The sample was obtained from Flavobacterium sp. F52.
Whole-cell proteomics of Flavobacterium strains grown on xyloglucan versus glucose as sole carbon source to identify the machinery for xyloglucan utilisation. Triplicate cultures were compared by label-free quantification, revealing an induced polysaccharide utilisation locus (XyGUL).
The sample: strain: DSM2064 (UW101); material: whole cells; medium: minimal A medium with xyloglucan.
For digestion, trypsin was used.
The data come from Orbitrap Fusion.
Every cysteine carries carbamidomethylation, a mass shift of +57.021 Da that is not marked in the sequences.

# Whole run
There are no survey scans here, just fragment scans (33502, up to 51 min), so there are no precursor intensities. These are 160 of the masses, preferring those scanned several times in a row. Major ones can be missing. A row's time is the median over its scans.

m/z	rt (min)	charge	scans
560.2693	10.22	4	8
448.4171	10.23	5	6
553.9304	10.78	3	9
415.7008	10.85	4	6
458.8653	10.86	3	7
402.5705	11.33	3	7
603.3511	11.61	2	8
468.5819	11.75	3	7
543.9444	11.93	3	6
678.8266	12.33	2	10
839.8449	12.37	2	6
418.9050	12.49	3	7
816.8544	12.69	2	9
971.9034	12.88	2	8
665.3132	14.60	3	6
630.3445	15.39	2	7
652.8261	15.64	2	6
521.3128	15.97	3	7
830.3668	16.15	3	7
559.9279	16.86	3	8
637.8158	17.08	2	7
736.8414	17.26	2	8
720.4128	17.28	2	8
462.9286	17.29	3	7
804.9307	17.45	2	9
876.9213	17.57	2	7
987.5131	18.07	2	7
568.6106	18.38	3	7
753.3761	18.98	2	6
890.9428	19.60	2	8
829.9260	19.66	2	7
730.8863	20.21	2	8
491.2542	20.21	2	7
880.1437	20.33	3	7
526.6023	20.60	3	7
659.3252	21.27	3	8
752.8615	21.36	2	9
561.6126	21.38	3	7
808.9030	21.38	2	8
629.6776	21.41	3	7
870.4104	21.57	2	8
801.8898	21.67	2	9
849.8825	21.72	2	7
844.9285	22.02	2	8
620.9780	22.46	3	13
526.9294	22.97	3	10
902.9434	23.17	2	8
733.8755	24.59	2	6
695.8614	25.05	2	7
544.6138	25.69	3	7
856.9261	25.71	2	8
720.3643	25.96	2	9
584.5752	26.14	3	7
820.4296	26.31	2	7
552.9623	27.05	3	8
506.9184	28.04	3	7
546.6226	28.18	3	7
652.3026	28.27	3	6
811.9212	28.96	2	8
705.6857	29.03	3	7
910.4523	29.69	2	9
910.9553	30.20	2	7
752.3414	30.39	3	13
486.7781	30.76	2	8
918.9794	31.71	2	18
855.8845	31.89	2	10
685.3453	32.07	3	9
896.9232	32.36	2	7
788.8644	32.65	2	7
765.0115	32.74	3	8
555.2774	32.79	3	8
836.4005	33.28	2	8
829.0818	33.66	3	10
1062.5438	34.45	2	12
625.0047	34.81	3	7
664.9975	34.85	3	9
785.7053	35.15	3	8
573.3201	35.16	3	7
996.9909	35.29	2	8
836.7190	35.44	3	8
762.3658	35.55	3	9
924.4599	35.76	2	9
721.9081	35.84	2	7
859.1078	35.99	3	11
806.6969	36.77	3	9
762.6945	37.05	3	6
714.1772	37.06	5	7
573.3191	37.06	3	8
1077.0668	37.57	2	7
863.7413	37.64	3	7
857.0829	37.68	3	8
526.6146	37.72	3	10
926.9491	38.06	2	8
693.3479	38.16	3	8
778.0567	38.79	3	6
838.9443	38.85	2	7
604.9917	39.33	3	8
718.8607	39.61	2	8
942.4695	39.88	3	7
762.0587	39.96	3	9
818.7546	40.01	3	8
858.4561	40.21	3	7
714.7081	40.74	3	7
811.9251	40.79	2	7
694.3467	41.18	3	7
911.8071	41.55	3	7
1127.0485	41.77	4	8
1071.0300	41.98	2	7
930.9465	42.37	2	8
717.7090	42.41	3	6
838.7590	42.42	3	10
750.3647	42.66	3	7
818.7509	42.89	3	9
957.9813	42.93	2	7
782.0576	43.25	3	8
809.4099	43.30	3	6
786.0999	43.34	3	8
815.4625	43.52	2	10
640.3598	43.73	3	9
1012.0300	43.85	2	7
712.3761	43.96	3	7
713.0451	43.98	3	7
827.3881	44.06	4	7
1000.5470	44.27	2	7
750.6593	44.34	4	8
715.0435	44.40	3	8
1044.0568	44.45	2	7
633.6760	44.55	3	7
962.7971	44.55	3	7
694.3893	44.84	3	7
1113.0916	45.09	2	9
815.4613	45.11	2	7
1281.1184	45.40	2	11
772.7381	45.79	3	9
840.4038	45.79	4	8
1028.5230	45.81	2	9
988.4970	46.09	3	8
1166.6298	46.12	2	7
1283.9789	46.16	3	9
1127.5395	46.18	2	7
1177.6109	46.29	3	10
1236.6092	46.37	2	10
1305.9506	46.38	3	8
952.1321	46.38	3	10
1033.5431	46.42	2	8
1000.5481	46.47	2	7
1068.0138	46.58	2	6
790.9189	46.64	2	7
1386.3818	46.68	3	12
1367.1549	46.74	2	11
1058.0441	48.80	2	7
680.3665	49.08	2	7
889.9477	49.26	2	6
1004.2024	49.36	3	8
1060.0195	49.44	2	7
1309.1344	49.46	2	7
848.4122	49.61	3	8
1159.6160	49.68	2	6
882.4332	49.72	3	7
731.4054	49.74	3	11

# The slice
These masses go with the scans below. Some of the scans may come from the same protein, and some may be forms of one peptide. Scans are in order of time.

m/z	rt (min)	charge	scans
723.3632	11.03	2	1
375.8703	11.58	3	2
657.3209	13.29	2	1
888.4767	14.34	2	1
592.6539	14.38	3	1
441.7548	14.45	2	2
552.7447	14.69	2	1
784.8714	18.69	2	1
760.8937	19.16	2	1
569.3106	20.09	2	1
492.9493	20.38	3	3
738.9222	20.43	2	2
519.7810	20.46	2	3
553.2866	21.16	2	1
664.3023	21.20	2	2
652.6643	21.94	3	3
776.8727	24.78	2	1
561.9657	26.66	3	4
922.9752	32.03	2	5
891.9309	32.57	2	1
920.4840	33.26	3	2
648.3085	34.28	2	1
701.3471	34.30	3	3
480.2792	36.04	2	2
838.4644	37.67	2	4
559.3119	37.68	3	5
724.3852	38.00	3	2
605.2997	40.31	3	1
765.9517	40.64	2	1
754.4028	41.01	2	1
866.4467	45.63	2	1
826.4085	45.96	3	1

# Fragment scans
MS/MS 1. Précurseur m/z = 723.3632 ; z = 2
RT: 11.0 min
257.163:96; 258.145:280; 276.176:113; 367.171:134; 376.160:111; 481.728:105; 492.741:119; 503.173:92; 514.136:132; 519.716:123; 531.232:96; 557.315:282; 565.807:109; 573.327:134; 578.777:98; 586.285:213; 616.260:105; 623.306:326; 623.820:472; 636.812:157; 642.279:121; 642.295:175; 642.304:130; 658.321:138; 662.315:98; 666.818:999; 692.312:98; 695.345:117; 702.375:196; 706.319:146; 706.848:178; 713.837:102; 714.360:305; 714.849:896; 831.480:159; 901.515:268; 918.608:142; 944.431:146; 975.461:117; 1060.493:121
Rank 1: ISDDNAKEAQVQK (confident)
What each peak is: 573.327 is y5, 702.375 is y6, 901.515 is y8, 623.306 is y11++, 666.818 is y12++, 616.260 is b6, 944.431 is b9, 586.285 is b11++, 258.145 is y2-NH3, 658.321 is y12-NH3++, 714.360 is precursor-H2O++, 714.849 is precursor-NH3++

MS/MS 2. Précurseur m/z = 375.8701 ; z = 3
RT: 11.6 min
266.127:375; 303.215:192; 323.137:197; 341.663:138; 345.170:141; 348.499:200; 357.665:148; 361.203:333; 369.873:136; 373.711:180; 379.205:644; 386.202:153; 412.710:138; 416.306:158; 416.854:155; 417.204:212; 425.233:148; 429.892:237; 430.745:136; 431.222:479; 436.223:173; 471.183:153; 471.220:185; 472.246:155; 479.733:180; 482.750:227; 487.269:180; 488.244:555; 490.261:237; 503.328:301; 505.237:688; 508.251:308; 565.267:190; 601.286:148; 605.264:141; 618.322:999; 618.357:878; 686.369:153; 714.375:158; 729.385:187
Rank 1: HQLEDSIRK (confident)
What each peak is: 303.215 is y2, 416.306 is y3, 503.328 is y4, 618.357 is y5, 430.745 is y7++, 266.127 is b2, 379.205 is b3, 508.251 is b4, 729.385 is y6-H2O, 361.203 is b3-H2O, 605.264 is b5-H2O, 369.873 is precursor-H2O+++

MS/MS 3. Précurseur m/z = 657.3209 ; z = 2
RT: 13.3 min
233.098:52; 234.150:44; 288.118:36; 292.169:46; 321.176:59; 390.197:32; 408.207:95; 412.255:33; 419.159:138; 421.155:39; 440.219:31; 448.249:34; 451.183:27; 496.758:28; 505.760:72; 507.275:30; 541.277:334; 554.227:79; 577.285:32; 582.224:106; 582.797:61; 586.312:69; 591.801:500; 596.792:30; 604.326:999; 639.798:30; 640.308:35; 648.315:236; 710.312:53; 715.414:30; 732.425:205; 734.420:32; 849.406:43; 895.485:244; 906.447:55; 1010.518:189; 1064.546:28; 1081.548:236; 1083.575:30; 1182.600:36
Rank 1: MTADYKPVSSSK (confident)
What each peak is: 321.176 is y3, 408.207 is y4, 507.275 is y5, 604.326 is y6, 732.425 is y7, 895.485 is y8, 448.249 is y8++, 1010.518 is y9, 505.760 is y9++, 1081.548 is y10, 541.277 is y10++, 1182.600 is y11, 591.801 is y11++, 233.098 is b2, 419.159 is b4, 582.224 is b5, 710.312 is b6, 906.447 is b8, 390.197 is y4-H2O, 586.312 is y6-H2O, 496.758 is y9-H2O++, 582.797 is y11-H2O++, 554.227 is a5, 648.315 is precursor-H2O++, 288.118 is int TAD, 412.255 is int KPVS, 451.183 is int TADY

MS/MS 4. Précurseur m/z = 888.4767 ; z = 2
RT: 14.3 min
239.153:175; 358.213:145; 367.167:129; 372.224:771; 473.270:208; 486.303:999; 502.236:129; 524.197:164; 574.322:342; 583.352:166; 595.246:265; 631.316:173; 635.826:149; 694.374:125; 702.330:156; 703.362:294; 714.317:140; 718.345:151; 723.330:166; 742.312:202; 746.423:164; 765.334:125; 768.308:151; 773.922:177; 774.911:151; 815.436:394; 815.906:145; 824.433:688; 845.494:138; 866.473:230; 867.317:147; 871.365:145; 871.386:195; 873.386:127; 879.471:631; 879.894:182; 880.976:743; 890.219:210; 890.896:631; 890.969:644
Rank 1: KTQKPYVEVETTPQK (confident)
What each peak is: 372.224 is y3, 473.270 is y4, 574.322 is y5, 703.362 is y6, 773.922 is y13++, 824.433 is y14++, 358.213 is b3, 486.303 is b4, 583.352 is b5, 746.423 is b6, 845.494 is b7, 815.436 is b14++, 815.906 is y14-NH3++, 879.471 is precursor-H2O++

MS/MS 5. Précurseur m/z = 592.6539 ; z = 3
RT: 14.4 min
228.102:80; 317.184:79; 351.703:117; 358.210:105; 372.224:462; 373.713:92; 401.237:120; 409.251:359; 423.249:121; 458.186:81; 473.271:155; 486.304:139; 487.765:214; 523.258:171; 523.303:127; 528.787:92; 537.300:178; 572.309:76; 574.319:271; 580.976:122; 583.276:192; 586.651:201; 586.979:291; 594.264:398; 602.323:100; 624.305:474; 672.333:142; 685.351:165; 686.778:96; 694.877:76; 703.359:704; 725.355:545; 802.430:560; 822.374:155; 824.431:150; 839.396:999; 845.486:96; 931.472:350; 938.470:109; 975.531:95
Same neutral mass as scan 4, in a different charge state and at about the same time. Shared peaks include that scan's b3, b4, b7, y3, y4, y5, y6 and y14++.
Rank 1: KTQKPYVEVETTPQK (confident)
What each peak is: 372.224 is y3, 473.271 is y4, 574.319 is y5, 703.359 is y6, 802.430 is y7, 931.472 is y8, 824.431 is y14++, 358.210 is b3, 486.304 is b4, 373.713 is b6++, 845.486 is b7, 423.249 is b7++, 487.765 is b8++, 537.300 is b9++, 685.351 is y6-H2O, 528.787 is b9-NH3++, 586.651 is precursor-H2O+++, 586.979 is precursor-NH3+++

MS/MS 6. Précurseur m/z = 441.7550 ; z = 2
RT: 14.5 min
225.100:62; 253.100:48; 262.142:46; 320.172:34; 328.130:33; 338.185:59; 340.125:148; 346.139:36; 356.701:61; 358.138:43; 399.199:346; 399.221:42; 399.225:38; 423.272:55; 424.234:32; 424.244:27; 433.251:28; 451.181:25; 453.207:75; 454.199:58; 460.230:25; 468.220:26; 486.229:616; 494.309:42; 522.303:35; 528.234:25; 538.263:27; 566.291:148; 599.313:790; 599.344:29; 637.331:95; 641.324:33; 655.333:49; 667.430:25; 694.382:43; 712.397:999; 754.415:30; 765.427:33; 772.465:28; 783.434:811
Rank 1: VALLSHDK (confident)
What each peak is: 262.142 is y2, 399.199 is y3, 486.229 is y4, 599.313 is y5, 712.397 is y6, 356.701 is y6++, 783.434 is y7, 468.220 is y4-H2O, 694.382 is y6-H2O, 765.427 is y7-H2O, 225.100 is int SH, 340.125 is int SHD, 453.207 is int LSHD

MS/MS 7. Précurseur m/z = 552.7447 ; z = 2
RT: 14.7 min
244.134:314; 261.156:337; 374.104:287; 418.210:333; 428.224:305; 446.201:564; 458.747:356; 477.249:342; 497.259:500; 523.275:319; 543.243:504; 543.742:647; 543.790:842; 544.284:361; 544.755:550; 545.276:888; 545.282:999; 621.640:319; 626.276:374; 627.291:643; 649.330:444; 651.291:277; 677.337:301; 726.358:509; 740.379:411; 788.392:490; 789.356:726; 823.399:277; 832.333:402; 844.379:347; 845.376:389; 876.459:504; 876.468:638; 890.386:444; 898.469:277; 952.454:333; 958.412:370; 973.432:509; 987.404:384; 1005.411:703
Rank 1: VDTYNYSDK (confident)
What each peak is: 626.276 is y5, 789.356 is y6, 890.386 is y7, 1005.411 is y8, 244.134 is y2-H2O, 987.404 is y8-H2O, 543.742 is precursor-H2O++

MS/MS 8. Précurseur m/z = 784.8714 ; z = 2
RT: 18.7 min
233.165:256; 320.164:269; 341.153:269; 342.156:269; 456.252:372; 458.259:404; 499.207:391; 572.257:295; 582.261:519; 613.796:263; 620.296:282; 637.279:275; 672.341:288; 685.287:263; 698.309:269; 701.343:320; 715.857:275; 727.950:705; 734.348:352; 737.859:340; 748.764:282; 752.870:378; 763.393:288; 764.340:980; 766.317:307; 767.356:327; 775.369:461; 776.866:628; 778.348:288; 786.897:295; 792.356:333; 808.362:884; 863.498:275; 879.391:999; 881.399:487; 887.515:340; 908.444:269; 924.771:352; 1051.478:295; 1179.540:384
Rank 1: LFEQTAAEM[+15.9949]QTQR (fairly confident)
What each peak is: 808.362 is y6, 879.391 is y7, 1051.478 is y9, 1179.540 is y10, 672.341 is b6-H2O, 233.165 is a2, 752.870 is precursor-CH4SO++

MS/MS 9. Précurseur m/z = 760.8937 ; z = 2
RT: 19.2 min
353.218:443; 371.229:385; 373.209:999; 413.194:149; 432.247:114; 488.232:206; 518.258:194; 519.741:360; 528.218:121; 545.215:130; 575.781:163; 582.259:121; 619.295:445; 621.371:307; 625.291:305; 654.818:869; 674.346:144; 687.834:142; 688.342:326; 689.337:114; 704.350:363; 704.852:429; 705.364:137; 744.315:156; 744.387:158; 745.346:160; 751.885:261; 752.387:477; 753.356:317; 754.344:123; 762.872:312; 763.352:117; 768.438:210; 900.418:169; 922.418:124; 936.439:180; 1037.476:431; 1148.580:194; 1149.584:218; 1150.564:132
Rank 1: IVASIHFQHDPEK (confident)
What each peak is: 373.209 is y3, 488.232 is y4, 625.291 is y5, 753.356 is y6, 900.418 is y7, 1037.476 is y8, 1150.564 is y9, 575.781 is y9++, 619.295 is y10++, 654.818 is y11++, 704.350 is y12++, 371.229 is b4, 621.371 is b6, 768.438 is b7, 1148.580 is b10, 687.834 is b12++, 353.218 is b4-H2O, 751.885 is precursor-H2O++, 752.387 is precursor-NH3++, 413.194 is int HFQ, 528.218 is int FQHD, 704.852 is y12++ iso1, 1149.584 is b10 iso1

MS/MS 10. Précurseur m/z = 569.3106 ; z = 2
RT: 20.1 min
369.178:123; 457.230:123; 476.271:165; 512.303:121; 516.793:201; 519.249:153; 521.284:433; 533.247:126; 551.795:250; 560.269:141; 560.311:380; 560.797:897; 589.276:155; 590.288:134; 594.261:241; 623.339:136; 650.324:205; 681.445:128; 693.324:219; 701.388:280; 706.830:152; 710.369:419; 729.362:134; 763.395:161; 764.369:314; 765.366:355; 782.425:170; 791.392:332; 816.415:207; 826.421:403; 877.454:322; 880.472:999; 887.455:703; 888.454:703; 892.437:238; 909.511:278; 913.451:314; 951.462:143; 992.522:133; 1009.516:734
Rank 1: KEGLSFETVK (confident)
What each peak is: 476.271 is y4, 623.339 is y5, 710.369 is y6, 880.472 is y8, 1009.516 is y9, 791.392 is b7, 892.437 is b8, 763.395 is a7, 560.311 is precursor-H2O++, 560.797 is precursor-NH3++
Likely interfering peptide: NLDNHVAIIK [z=2] - 594.261 is b5, 693.324 is b6, 764.369 is b7, 877.454 is b8, 909.511 is y8

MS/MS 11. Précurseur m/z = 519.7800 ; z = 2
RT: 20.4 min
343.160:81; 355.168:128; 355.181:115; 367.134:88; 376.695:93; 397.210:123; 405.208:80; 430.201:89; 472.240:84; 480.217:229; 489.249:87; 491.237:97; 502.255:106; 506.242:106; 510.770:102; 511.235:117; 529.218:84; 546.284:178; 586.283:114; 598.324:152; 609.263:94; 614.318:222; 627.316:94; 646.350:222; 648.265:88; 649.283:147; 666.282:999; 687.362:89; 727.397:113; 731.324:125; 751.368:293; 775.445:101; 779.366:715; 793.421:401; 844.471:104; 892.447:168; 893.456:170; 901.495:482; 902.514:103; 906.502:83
Rank 1: HGGDIEGIIK (confident)
What each peak is: 844.471 is y8, 901.495 is y9, 367.134 is b4, 480.217 is b5, 609.263 is b6, 666.282 is b7, 779.366 is b8, 892.447 is b9, 648.265 is b7-H2O, 751.368 is a8, 510.770 is precursor-H2O++, 343.160 is int GGDI, 893.456 is b9 iso1

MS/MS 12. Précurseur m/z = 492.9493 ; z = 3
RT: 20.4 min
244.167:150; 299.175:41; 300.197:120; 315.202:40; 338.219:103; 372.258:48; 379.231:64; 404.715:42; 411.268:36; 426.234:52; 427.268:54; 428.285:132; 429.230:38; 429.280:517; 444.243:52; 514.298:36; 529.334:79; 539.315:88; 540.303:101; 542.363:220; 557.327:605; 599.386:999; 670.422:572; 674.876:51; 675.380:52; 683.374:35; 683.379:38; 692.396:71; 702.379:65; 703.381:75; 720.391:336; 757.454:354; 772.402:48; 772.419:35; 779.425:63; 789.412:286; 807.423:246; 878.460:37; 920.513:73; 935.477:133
Rank 1: KSVLEYSAGLGKPK (confident)
What each peak is: 244.167 is y2, 372.258 is y3, 429.280 is y4, 542.363 is y5, 599.386 is y6, 300.197 is y6++, 670.422 is y7, 757.454 is y8, 379.231 is y8++, 920.513 is y9, 674.876 is y13++, 315.202 is b3, 428.285 is b4, 557.327 is b5, 720.391 is b6, 807.423 is b7, 878.460 is b8, 935.477 is b9, 411.268 is y4-H2O, 539.315 is b5-H2O, 540.303 is b5-NH3, 702.379 is b6-H2O, 789.412 is b7-H2O, 529.334 is a5, 692.396 is a6, 779.425 is a7, 429.230 is int SVLE, 675.380 is y13++ iso1

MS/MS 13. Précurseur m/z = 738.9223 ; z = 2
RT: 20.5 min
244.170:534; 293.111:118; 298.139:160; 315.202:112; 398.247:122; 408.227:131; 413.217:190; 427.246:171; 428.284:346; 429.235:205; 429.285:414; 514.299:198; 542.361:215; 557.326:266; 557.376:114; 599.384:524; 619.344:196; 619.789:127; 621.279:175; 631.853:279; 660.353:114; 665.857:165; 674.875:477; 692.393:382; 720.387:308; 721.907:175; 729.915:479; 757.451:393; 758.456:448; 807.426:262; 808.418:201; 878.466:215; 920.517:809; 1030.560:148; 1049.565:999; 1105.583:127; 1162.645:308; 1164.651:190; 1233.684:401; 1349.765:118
Same neutral mass as scan 12, in a different charge state and at about the same time. The peaks in common include scan 12's b8, y2, y4, y5, y6, y8, y9 and y13++.
Rank 1: KSVLEYSAGLGKPK (confident)
What each peak is: 244.170 is y2, 429.285 is y4, 542.361 is y5, 599.384 is y6, 757.451 is y8, 920.517 is y9, 1049.565 is y10, 1162.645 is y11, 674.875 is y13++, 315.202 is b3, 428.284 is b4, 557.326 is b5, 720.387 is b6, 807.426 is b7, 878.466 is b8, 1105.583 is b11, 1233.684 is b12, 1030.560 is b10-H2O, 692.393 is a6, 729.915 is precursor-H2O++, 293.111 is int EY, 429.235 is int SVLE

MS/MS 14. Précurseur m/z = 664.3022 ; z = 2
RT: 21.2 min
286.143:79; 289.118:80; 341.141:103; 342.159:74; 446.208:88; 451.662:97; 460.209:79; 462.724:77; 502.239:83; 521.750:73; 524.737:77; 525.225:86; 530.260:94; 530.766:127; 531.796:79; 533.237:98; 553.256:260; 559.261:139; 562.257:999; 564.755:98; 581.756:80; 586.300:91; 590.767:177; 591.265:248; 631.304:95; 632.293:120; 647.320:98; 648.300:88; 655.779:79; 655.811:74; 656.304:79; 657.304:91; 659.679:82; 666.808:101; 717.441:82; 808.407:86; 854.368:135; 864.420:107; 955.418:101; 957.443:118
Rank 1: FGPATM[+15.9949]LDGM[+15.9949]QK (fairly confident)
What each peak is: 854.368 is y7, 955.418 is y8, 562.257 is y10++, 590.767 is y11++, 530.260 is y5-CH4SO, 553.256 is y10-H2O++, 581.756 is y11-H2O++, 655.779 is precursor-NH3++, 591.265 is y11++ iso1

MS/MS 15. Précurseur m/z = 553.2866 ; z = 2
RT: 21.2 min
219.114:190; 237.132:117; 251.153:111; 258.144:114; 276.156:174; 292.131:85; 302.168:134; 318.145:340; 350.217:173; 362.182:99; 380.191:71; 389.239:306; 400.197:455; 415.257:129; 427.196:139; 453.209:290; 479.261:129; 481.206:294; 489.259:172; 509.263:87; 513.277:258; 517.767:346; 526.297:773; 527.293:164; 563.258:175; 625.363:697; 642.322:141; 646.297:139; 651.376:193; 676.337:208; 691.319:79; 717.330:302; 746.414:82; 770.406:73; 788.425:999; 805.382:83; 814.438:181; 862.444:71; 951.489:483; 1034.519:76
Rank 1: AFQPSWIEK (fairly confident)
What each peak is: 276.156 is y2, 389.239 is y3, 1034.519 is y8, 517.767 is y8++, 219.114 is b2, 717.330 is b6, 258.144 is y2-H2O, 509.263 is y8-NH3++, 427.196 is b4-NH3

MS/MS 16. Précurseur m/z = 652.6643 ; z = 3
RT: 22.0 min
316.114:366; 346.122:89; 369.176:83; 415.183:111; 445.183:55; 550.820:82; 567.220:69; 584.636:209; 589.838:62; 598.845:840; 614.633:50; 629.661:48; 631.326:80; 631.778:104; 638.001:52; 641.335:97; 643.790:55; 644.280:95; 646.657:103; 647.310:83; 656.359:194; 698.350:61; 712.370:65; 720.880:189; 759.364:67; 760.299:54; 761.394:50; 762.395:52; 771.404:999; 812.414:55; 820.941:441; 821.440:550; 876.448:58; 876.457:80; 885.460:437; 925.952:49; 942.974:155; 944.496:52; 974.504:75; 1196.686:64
Rank 1: AN[+0.9840]EVTEDPPKIEELKDK (confident)
What each peak is: 761.394 is y6, 1196.686 is y10, 598.845 is y10++, 656.359 is y11++, 720.880 is y12++, 771.404 is y13++, 820.941 is y14++, 885.460 is y15++, 942.974 is y16++, 316.114 is b3, 415.183 is b4, 760.299 is b7, 589.838 is y10-H2O++, 712.370 is y12-NH3++, 762.395 is y13-H2O++, 876.457 is y15-H2O++, 646.657 is precursor-H2O+++, 346.122 is int TED, 821.440 is y14++ iso1

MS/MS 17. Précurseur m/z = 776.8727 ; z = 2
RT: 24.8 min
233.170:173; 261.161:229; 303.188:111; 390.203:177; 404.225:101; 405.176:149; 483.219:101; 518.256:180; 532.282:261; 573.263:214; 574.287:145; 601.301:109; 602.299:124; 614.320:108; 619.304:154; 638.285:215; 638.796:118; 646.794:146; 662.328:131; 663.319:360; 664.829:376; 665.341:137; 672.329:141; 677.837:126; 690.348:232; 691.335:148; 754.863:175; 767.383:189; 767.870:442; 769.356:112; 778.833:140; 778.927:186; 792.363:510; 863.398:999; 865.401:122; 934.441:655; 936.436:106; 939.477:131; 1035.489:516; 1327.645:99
Against scan 8, the neutral mass is about 16.00 Da lighter. Shifted by that mass: that scan's y6 to 792.363, y7 to 863.398, y9 to 1035.489.
Rank 1: LFEQTAAEMQTQR (confident)
What each peak is: 404.225 is y3, 532.282 is y4, 663.319 is y5, 792.363 is y6, 863.398 is y7, 934.441 is y8, 1035.489 is y9, 646.794 is y11++, 261.161 is b2, 390.203 is b3, 518.256 is b4, 619.304 is b5, 690.348 is b6, 573.263 is y10-H2O++, 638.285 is y11-NH3++, 601.301 is b5-H2O, 672.329 is b6-H2O, 767.870 is precursor-H2O++, 405.176 is int FEQ

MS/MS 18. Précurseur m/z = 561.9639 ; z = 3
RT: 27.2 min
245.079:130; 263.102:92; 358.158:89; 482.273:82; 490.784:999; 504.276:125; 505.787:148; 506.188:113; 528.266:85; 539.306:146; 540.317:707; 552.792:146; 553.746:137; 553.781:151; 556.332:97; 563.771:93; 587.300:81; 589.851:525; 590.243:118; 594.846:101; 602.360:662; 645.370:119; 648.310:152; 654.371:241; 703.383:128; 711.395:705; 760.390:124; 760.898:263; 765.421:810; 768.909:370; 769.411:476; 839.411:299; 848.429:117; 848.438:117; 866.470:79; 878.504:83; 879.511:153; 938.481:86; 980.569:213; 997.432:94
Rank 1: FDNEVVPVEVPQRR (confident)
What each peak is: 556.332 is y4, 980.569 is y8, 490.784 is y8++, 540.317 is y9++, 589.851 is y10++, 654.371 is y11++, 711.395 is y12++, 768.909 is y13++, 263.102 is b2, 506.188 is b4, 539.306 is y4-NH3, 482.273 is y8-NH3++, 645.370 is y11-H2O++, 760.390 is y13-NH3++, 769.411 is y13++ iso1

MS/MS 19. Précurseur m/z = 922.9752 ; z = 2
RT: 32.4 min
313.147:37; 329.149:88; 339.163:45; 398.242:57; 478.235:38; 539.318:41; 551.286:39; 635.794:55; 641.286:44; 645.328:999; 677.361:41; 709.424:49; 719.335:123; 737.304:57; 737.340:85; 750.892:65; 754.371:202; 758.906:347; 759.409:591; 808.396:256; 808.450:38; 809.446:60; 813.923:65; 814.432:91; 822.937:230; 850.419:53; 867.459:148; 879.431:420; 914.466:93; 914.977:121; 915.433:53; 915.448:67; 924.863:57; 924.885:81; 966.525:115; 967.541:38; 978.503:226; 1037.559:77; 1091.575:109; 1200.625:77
Rank 1: AEQPTNLLVAYPNSTAR (confident)
What each peak is: 645.328 is y6, 808.396 is y7, 879.431 is y8, 978.503 is y9, 1091.575 is y10, 758.906 is y14++, 822.937 is y15++, 329.149 is b3, 641.286 is b6, 754.371 is b7, 867.459 is b8, 966.525 is b9, 1037.559 is b10, 1200.625 is b11, 813.923 is y15-H2O++, 814.432 is y15-NH3++, 737.340 is b7-NH3, 850.419 is b8-NH3, 914.466 is precursor-NH3++, 313.147 is int PTN, 539.318 is int PTNLL, 759.409 is y14++ iso1

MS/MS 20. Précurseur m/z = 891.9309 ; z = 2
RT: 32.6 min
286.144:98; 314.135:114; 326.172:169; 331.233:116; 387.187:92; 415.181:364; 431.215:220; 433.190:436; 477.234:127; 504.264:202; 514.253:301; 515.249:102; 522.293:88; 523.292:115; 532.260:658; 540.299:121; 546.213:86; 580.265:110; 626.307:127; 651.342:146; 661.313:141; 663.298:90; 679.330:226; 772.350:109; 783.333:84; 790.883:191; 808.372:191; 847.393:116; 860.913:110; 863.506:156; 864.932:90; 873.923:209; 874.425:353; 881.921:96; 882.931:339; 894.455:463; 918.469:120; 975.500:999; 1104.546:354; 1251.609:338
Rank 1: TTTEVFEGTEEEVLAK (fairly confident)
What each peak is: 331.233 is y3, 918.469 is y8, 975.500 is y9, 1104.546 is y10, 1251.609 is y11, 626.307 is y11++, 790.883 is y14++, 433.190 is b4, 532.260 is b5, 679.330 is b6, 808.372 is b7, 415.181 is b4-H2O, 514.253 is b5-H2O, 661.313 is b6-H2O, 504.264 is a5, 882.931 is precursor-H2O++, 431.215 is int TTEV, 477.234 is int TEVF

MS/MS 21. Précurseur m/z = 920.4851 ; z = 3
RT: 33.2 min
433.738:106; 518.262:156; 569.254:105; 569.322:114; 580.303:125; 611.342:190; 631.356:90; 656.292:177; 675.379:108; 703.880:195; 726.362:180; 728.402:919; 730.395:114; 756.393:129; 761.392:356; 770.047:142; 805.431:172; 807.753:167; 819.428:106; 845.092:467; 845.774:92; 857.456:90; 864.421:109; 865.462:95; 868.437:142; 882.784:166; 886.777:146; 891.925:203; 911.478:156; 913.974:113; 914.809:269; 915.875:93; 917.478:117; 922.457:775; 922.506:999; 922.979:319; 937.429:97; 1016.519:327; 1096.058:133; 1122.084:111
Rank 1: ILNLDNDKVNVN[+0.9840]GGAVSLGHPLGASGAR (fairly confident)
What each peak is: 518.262 is y6, 631.356 is y7, 728.402 is y8, 865.462 is y9, 611.342 is y13++, 675.379 is y15++, 703.880 is y16++, 761.392 is y17++, 917.478 is y20++, 1096.058 is y23++, 845.092 is y26+++, 882.784 is y27+++, 569.322 is b5, 819.428 is b16++, 1016.519 is b20++, 914.809 is precursor-NH3+++

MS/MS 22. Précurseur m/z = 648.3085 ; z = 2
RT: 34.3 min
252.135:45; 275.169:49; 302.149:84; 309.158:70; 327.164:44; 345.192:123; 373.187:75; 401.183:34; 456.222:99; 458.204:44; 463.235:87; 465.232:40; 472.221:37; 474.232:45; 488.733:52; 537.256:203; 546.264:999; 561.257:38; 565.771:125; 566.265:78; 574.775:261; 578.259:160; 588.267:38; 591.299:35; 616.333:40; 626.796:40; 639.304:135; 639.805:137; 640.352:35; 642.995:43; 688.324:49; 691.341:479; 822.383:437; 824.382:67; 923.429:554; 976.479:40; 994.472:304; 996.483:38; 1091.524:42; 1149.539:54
Against scan 14, this peptide measures about 31.99 Da lighter. Shifted by that mass, divided by the ion's charge: that scan's y7 to 822.383, y8 to 923.429, y10++ to 546.264, y11++ to 574.775.
Rank 1: FGPATMLDGMQK (confident)
What each peak is: 275.169 is y2, 463.235 is y4, 578.259 is y5, 691.341 is y6, 822.383 is y7, 923.429 is y8, 994.472 is y9, 1091.524 is y10, 546.264 is y10++, 574.775 is y11++, 302.149 is b3, 373.187 is b4, 474.232 is b5, 488.733 is y9-H2O++, 537.256 is y10-H2O++, 565.771 is y11-H2O++, 566.265 is y11-NH3++, 456.222 is b5-H2O, 345.192 is a4, 639.304 is precursor-H2O++, 327.164 is int GPAT, 401.183 is int PATM, 639.805 is precursor-H2O++ iso1

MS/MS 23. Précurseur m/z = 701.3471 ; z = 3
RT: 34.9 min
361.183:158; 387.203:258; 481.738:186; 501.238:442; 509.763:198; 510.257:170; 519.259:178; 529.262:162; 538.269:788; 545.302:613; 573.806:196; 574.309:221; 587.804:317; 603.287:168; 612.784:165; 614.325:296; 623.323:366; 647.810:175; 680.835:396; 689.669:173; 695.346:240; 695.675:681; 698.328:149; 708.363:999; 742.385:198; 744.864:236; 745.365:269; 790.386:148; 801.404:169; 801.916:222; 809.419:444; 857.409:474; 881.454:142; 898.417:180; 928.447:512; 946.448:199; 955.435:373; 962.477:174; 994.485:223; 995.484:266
Rank 1: [+26.0157]-IAAFHHDLSGVADQLNPDR (leaning)
What each peak is: 387.203 is y3, 501.238 is y4, 614.325 is y5, 742.385 is y6, 857.409 is y7, 928.447 is y8, 946.448 is y17++, 509.763 is b9++, 538.269 is b10++, 587.804 is b11++, 623.323 is b12++, 680.835 is b13++, 744.864 is b14++, 801.404 is b15++, 529.262 is b10-H2O++, 695.346 is precursor-H2O+++, 695.675 is precursor-NH3+++, 745.365 is b14++ iso1

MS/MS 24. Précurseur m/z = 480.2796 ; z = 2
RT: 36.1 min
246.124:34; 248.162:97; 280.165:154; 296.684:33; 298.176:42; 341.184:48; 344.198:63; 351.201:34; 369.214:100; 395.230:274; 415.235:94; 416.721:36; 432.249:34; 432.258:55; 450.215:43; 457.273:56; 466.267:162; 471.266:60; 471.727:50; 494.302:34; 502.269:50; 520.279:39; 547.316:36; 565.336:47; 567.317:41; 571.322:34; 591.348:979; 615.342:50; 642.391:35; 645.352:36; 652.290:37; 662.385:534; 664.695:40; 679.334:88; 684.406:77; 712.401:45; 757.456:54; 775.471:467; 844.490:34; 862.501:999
Rank 1: PSLAPVFTK (confident)
What each peak is: 248.162 is y2, 395.230 is y3, 494.302 is y4, 591.348 is y5, 662.385 is y6, 775.471 is y7, 862.501 is y8, 298.176 is b3, 369.214 is b4, 466.267 is b5, 565.336 is b6, 712.401 is b7, 645.352 is y6-NH3, 757.456 is y7-H2O, 844.490 is y8-H2O, 280.165 is b3-H2O, 351.201 is b4-H2O, 547.316 is b6-H2O, 684.406 is a7, 344.198 is int PVF, 415.235 is int APVF

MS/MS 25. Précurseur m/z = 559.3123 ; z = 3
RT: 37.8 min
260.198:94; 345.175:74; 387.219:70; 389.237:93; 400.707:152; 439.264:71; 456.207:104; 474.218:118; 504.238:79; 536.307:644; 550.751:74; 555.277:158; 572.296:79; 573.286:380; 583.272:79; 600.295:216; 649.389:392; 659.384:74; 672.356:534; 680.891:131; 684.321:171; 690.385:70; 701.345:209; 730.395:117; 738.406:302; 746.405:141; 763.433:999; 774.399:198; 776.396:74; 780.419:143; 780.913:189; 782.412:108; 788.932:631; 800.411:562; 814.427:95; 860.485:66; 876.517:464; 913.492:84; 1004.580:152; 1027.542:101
Rank 1: VTDKEVQINIFEIK (confident)
What each peak is: 260.198 is y2, 389.237 is y3, 536.307 is y4, 649.389 is y5, 763.433 is y6, 876.517 is y7, 1004.580 is y8, 680.891 is y11++, 738.406 is y12++, 788.932 is y13++, 573.286 is b5, 672.356 is b6, 800.411 is b7, 400.707 is b7++, 913.492 is b8, 1027.542 is b9, 746.405 is y6-NH3, 780.419 is y13-NH3++, 555.277 is b5-H2O, 782.412 is b7-H2O, 345.175 is int TDK, 474.218 is int TDKE

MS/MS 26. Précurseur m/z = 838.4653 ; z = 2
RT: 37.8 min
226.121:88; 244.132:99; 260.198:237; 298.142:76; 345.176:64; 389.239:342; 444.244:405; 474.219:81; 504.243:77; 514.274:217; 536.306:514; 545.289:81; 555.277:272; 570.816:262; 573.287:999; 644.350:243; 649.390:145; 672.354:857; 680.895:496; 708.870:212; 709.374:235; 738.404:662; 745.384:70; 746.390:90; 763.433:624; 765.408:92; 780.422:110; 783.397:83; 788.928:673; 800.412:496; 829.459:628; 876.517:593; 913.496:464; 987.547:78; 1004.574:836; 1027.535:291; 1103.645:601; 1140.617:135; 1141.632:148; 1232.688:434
Same neutral mass as scan 25, at another charge and at about the same time. The peaks in common include that scan's y4, y5, y6, y7, y8, y11++, y12++ and y13++.
Rank 1: VTDKEVQINIFEIK (confident)
What each peak is: 260.198 is y2, 389.239 is y3, 536.306 is y4, 649.390 is y5, 763.433 is y6, 876.517 is y7, 1004.574 is y8, 1103.645 is y9, 1232.688 is y10, 680.895 is y11++, 738.404 is y12++, 788.928 is y13++, 444.244 is b4, 573.287 is b5, 672.354 is b6, 800.412 is b7, 913.496 is b8, 1027.535 is b9, 514.274 is b9++, 1140.617 is b10, 570.816 is b10++, 644.350 is b11++, 708.870 is b12++, 765.408 is b13++, 987.547 is y8-NH3, 780.422 is y13-NH3++, 298.142 is b3-H2O, 555.277 is b5-H2O, 545.289 is a5, 829.459 is precursor-H2O++, 345.176 is int TDK, 474.219 is int TDKE, 504.243 is int NIFE, 709.374 is b12++ iso1

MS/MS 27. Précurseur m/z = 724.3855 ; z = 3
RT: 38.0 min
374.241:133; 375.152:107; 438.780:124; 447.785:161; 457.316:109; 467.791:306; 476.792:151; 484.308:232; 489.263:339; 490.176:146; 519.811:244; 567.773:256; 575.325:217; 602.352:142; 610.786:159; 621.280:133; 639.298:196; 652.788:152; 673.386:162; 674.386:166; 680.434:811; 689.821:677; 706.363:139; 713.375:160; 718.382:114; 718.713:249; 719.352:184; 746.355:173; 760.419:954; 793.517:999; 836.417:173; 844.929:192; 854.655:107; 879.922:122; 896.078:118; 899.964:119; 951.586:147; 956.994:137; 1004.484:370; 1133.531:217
Rank 1: none found

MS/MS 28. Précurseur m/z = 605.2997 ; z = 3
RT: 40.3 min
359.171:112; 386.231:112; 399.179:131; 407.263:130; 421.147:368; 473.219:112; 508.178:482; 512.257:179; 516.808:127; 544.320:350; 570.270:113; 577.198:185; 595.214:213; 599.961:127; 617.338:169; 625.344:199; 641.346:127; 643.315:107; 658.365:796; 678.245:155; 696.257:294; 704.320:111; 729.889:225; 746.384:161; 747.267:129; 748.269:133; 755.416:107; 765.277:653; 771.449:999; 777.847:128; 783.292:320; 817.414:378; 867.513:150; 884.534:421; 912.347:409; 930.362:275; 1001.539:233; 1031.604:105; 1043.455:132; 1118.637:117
Rank 1: QTVDSYMFAINHFLK (fairly confident)
What each peak is: 407.263 is y3, 544.320 is y4, 658.365 is y5, 771.449 is y6, 386.231 is y6++, 1043.455 is b9, 704.320 is b12++, 777.847 is b13++, 641.346 is y5-NH3, 399.179 is int NHF, 512.257 is int INHF

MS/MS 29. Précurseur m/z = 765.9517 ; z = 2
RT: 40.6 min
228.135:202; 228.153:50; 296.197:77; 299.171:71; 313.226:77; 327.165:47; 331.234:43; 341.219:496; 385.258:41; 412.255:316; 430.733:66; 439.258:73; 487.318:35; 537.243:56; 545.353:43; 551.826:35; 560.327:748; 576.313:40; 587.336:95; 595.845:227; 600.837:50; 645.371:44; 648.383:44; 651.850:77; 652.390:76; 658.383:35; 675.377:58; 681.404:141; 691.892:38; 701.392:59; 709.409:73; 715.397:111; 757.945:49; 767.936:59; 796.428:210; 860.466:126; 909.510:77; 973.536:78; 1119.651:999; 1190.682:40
Rank 1: LNLAPLLDHVNAIK (confident)
What each peak is: 331.234 is y3, 681.404 is y6, 796.428 is y7, 909.510 is y8, 1119.651 is y10, 560.327 is y10++, 1190.682 is y11, 595.845 is y11++, 652.390 is y12++, 709.409 is y13++, 228.135 is b2, 341.219 is b3, 412.255 is b4, 600.837 is b11++, 587.336 is y11-NH3++, 313.226 is a3, 299.171 is int NLA, 576.313 is int PLLDH, 675.377 is int PLLDHV

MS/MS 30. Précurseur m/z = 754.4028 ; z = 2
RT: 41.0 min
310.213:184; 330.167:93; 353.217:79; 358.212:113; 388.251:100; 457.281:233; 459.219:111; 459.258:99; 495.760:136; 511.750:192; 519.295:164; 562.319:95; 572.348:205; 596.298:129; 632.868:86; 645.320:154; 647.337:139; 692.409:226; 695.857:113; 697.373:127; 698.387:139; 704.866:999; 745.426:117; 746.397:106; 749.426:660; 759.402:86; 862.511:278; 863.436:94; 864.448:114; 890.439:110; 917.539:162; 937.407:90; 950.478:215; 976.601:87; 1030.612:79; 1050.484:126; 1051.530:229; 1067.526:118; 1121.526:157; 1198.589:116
Rank 1: VPLFTSNMVMAVAK (confident)
What each peak is: 388.251 is y4, 519.295 is y5, 863.436 is y8, 950.478 is y9, 1051.530 is y10, 1198.589 is y11, 704.866 is y13++, 310.213 is b3, 457.281 is b4, 759.402 is b7, 890.439 is b8, 647.337 is y12-H2O++, 695.857 is y13-H2O++, 358.212 is int PLF, 459.258 is int PLFT

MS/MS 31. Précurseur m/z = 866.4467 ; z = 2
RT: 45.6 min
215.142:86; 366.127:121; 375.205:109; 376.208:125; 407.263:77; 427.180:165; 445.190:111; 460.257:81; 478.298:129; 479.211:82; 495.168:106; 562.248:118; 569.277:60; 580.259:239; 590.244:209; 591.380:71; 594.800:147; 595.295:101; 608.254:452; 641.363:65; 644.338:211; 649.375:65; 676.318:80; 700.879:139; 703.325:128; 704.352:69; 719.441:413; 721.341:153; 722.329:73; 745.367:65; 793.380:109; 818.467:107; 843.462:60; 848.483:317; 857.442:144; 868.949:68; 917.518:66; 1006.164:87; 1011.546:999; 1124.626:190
Rank 1: EISDYIYEGALAFLK (confident)
What each peak is: 407.263 is y3, 478.298 is y4, 591.380 is y5, 719.441 is y7, 848.483 is y8, 1011.546 is y9, 1124.626 is y10, 445.190 is b4, 608.254 is b5, 721.341 is b6, 427.180 is b4-H2O, 590.244 is b5-H2O, 703.325 is b6-H2O, 580.259 is a5, 857.442 is precursor-H2O++, 366.127 is int SDY, 479.211 is int ISDY

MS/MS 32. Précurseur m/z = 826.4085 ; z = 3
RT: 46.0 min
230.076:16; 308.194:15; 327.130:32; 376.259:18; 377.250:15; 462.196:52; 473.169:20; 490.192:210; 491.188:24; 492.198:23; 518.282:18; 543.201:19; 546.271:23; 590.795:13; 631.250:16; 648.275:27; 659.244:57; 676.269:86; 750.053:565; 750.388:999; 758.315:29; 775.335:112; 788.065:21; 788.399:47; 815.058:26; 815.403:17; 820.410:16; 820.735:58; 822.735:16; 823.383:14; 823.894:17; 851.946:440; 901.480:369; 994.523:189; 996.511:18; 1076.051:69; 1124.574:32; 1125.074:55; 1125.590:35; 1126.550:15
Rank 1: DNPYWVPPIIADELESFDKTK (fairly confident)
What each peak is: 376.259 is y3, 851.946 is y15++, 901.480 is y16++, 994.523 is y17++, 1076.051 is y18++, 1124.574 is y19++, 750.053 is y19+++, 788.065 is y20+++, 230.076 is b2, 327.130 is b3, 490.192 is b4, 676.269 is b5, 775.335 is b6, 473.169 is b4-NH3, 659.244 is b5-NH3, 758.315 is b6-NH3, 462.196 is a4, 648.275 is a5, 820.410 is precursor-H2O+++, 820.735 is precursor-NH3+++, 308.194 is int PPI, 546.271 is int PYWV, 750.388 is y19+++ iso1, 788.399 is y20+++ iso1, 1125.074 is y19++ iso1

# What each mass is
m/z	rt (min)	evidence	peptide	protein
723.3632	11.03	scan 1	ISDDNAKEAQVQK	hppA
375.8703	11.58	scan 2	HQLEDSIRK	Caldesmon (A0A444W5J1)
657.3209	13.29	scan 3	MTADYKPVSSSK	-
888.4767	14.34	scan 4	KTQKPYVEVETTPQK	-
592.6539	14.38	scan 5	KTQKPYVEVETTPQK	-
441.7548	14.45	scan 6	VALLSHDK	Lipoprotein (A0AAC9GIL7)
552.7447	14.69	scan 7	VDTYNYSDK	Glycosidase (A0ABY0L7K2)
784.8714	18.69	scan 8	LFEQTAAEM[+15.9949]QTQR	-
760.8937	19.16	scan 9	IVASIHFQHDPEK	-
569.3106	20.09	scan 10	KEGLSFETVK	pth
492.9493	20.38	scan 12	KSVLEYSAGLGKPK	-
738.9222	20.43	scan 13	KSVLEYSAGLGKPK	-
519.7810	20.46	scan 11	HGGDIEGIIK	Glycosidase (A0ABY0L7K2)
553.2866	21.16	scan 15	AFQPSWIEK	Caldesmon (A0A444W5J1)
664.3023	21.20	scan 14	FGPATM[+15.9949]LDGM[+15.9949]QK	acetyl-CoA C-acetyltransferase (A0ABY0LSV9)
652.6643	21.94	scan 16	AN[+0.9840]EVTEDPPKIEELKDK	-
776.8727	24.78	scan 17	LFEQTAAEMQTQR	-
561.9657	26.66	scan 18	FDNEVVPVEVPQRR	acetyl-CoA C-acetyltransferase (A0ABY0LSV9)
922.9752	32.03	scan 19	AEQPTNLLVAYPNSTAR	-
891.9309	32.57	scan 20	TTTEVFEGTEEEVLAK	hppA
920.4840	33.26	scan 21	ILNLDNDKVNVN[+0.9840]GGAVSLGHPLGASGAR	acetyl-CoA C-acetyltransferase (A0ABY0LSV9)
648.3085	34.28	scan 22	FGPATMLDGMQK	acetyl-CoA C-acetyltransferase (A0ABY0LSV9)
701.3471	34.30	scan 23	[+26.0157]-IAAFHHDLSGVADQLNPDR (uncertain)	-
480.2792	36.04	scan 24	PSLAPVFTK	acetyl-CoA C-acetyltransferase (A0ABY0LSV9)
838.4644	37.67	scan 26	VTDKEVQINIFEIK	rpsC
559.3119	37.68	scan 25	VTDKEVQINIFEIK	rpsC
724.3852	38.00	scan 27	no label	-
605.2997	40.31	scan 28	QTVDSYMFAINHFLK	-
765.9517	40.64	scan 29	LNLAPLLDHVNAIK	-
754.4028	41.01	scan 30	VPLFTSNMVMAVAK	-
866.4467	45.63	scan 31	EISDYIYEGALAFLK	hppA
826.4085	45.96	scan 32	DNPYWVPPIIADELESFDKTK	-

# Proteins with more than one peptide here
- Scans 1, 20 and 31: 3 peptides of Putative K(+)-stimulated pyrophosphate-energized sodium pump (hppA, A0ABY0L6L5, Flavobacterium anhuiense). These scans cover residues 39-53, 304-316 and 819-834 of its 839 residues.
- Scans 2 and 15: 2 peptides of Caldesmon (NU08_0490, A0A444W5J1, Flavobacterium anhuiense). These scans cover residues 24-32 and 256-264 of its 428 residues.
- Scans 7 and 11: 2 peptides of Glycosidase (SAMN02927916_0532, A0ABY0L7K2, Flavobacterium anhuiense). These scans cover residues 163-172 and 330-338 of its 620 residues.
- Scans 14, 18, 21, 22 and 24: 4 peptides of acetyl-CoA C-acetyltransferase (SAMN02927916_2615, A0ABY0LSV9, Flavobacterium anhuiense). These scans cover residues 134-145, 195-208, 229-237 and 329-356 of its 392 residues.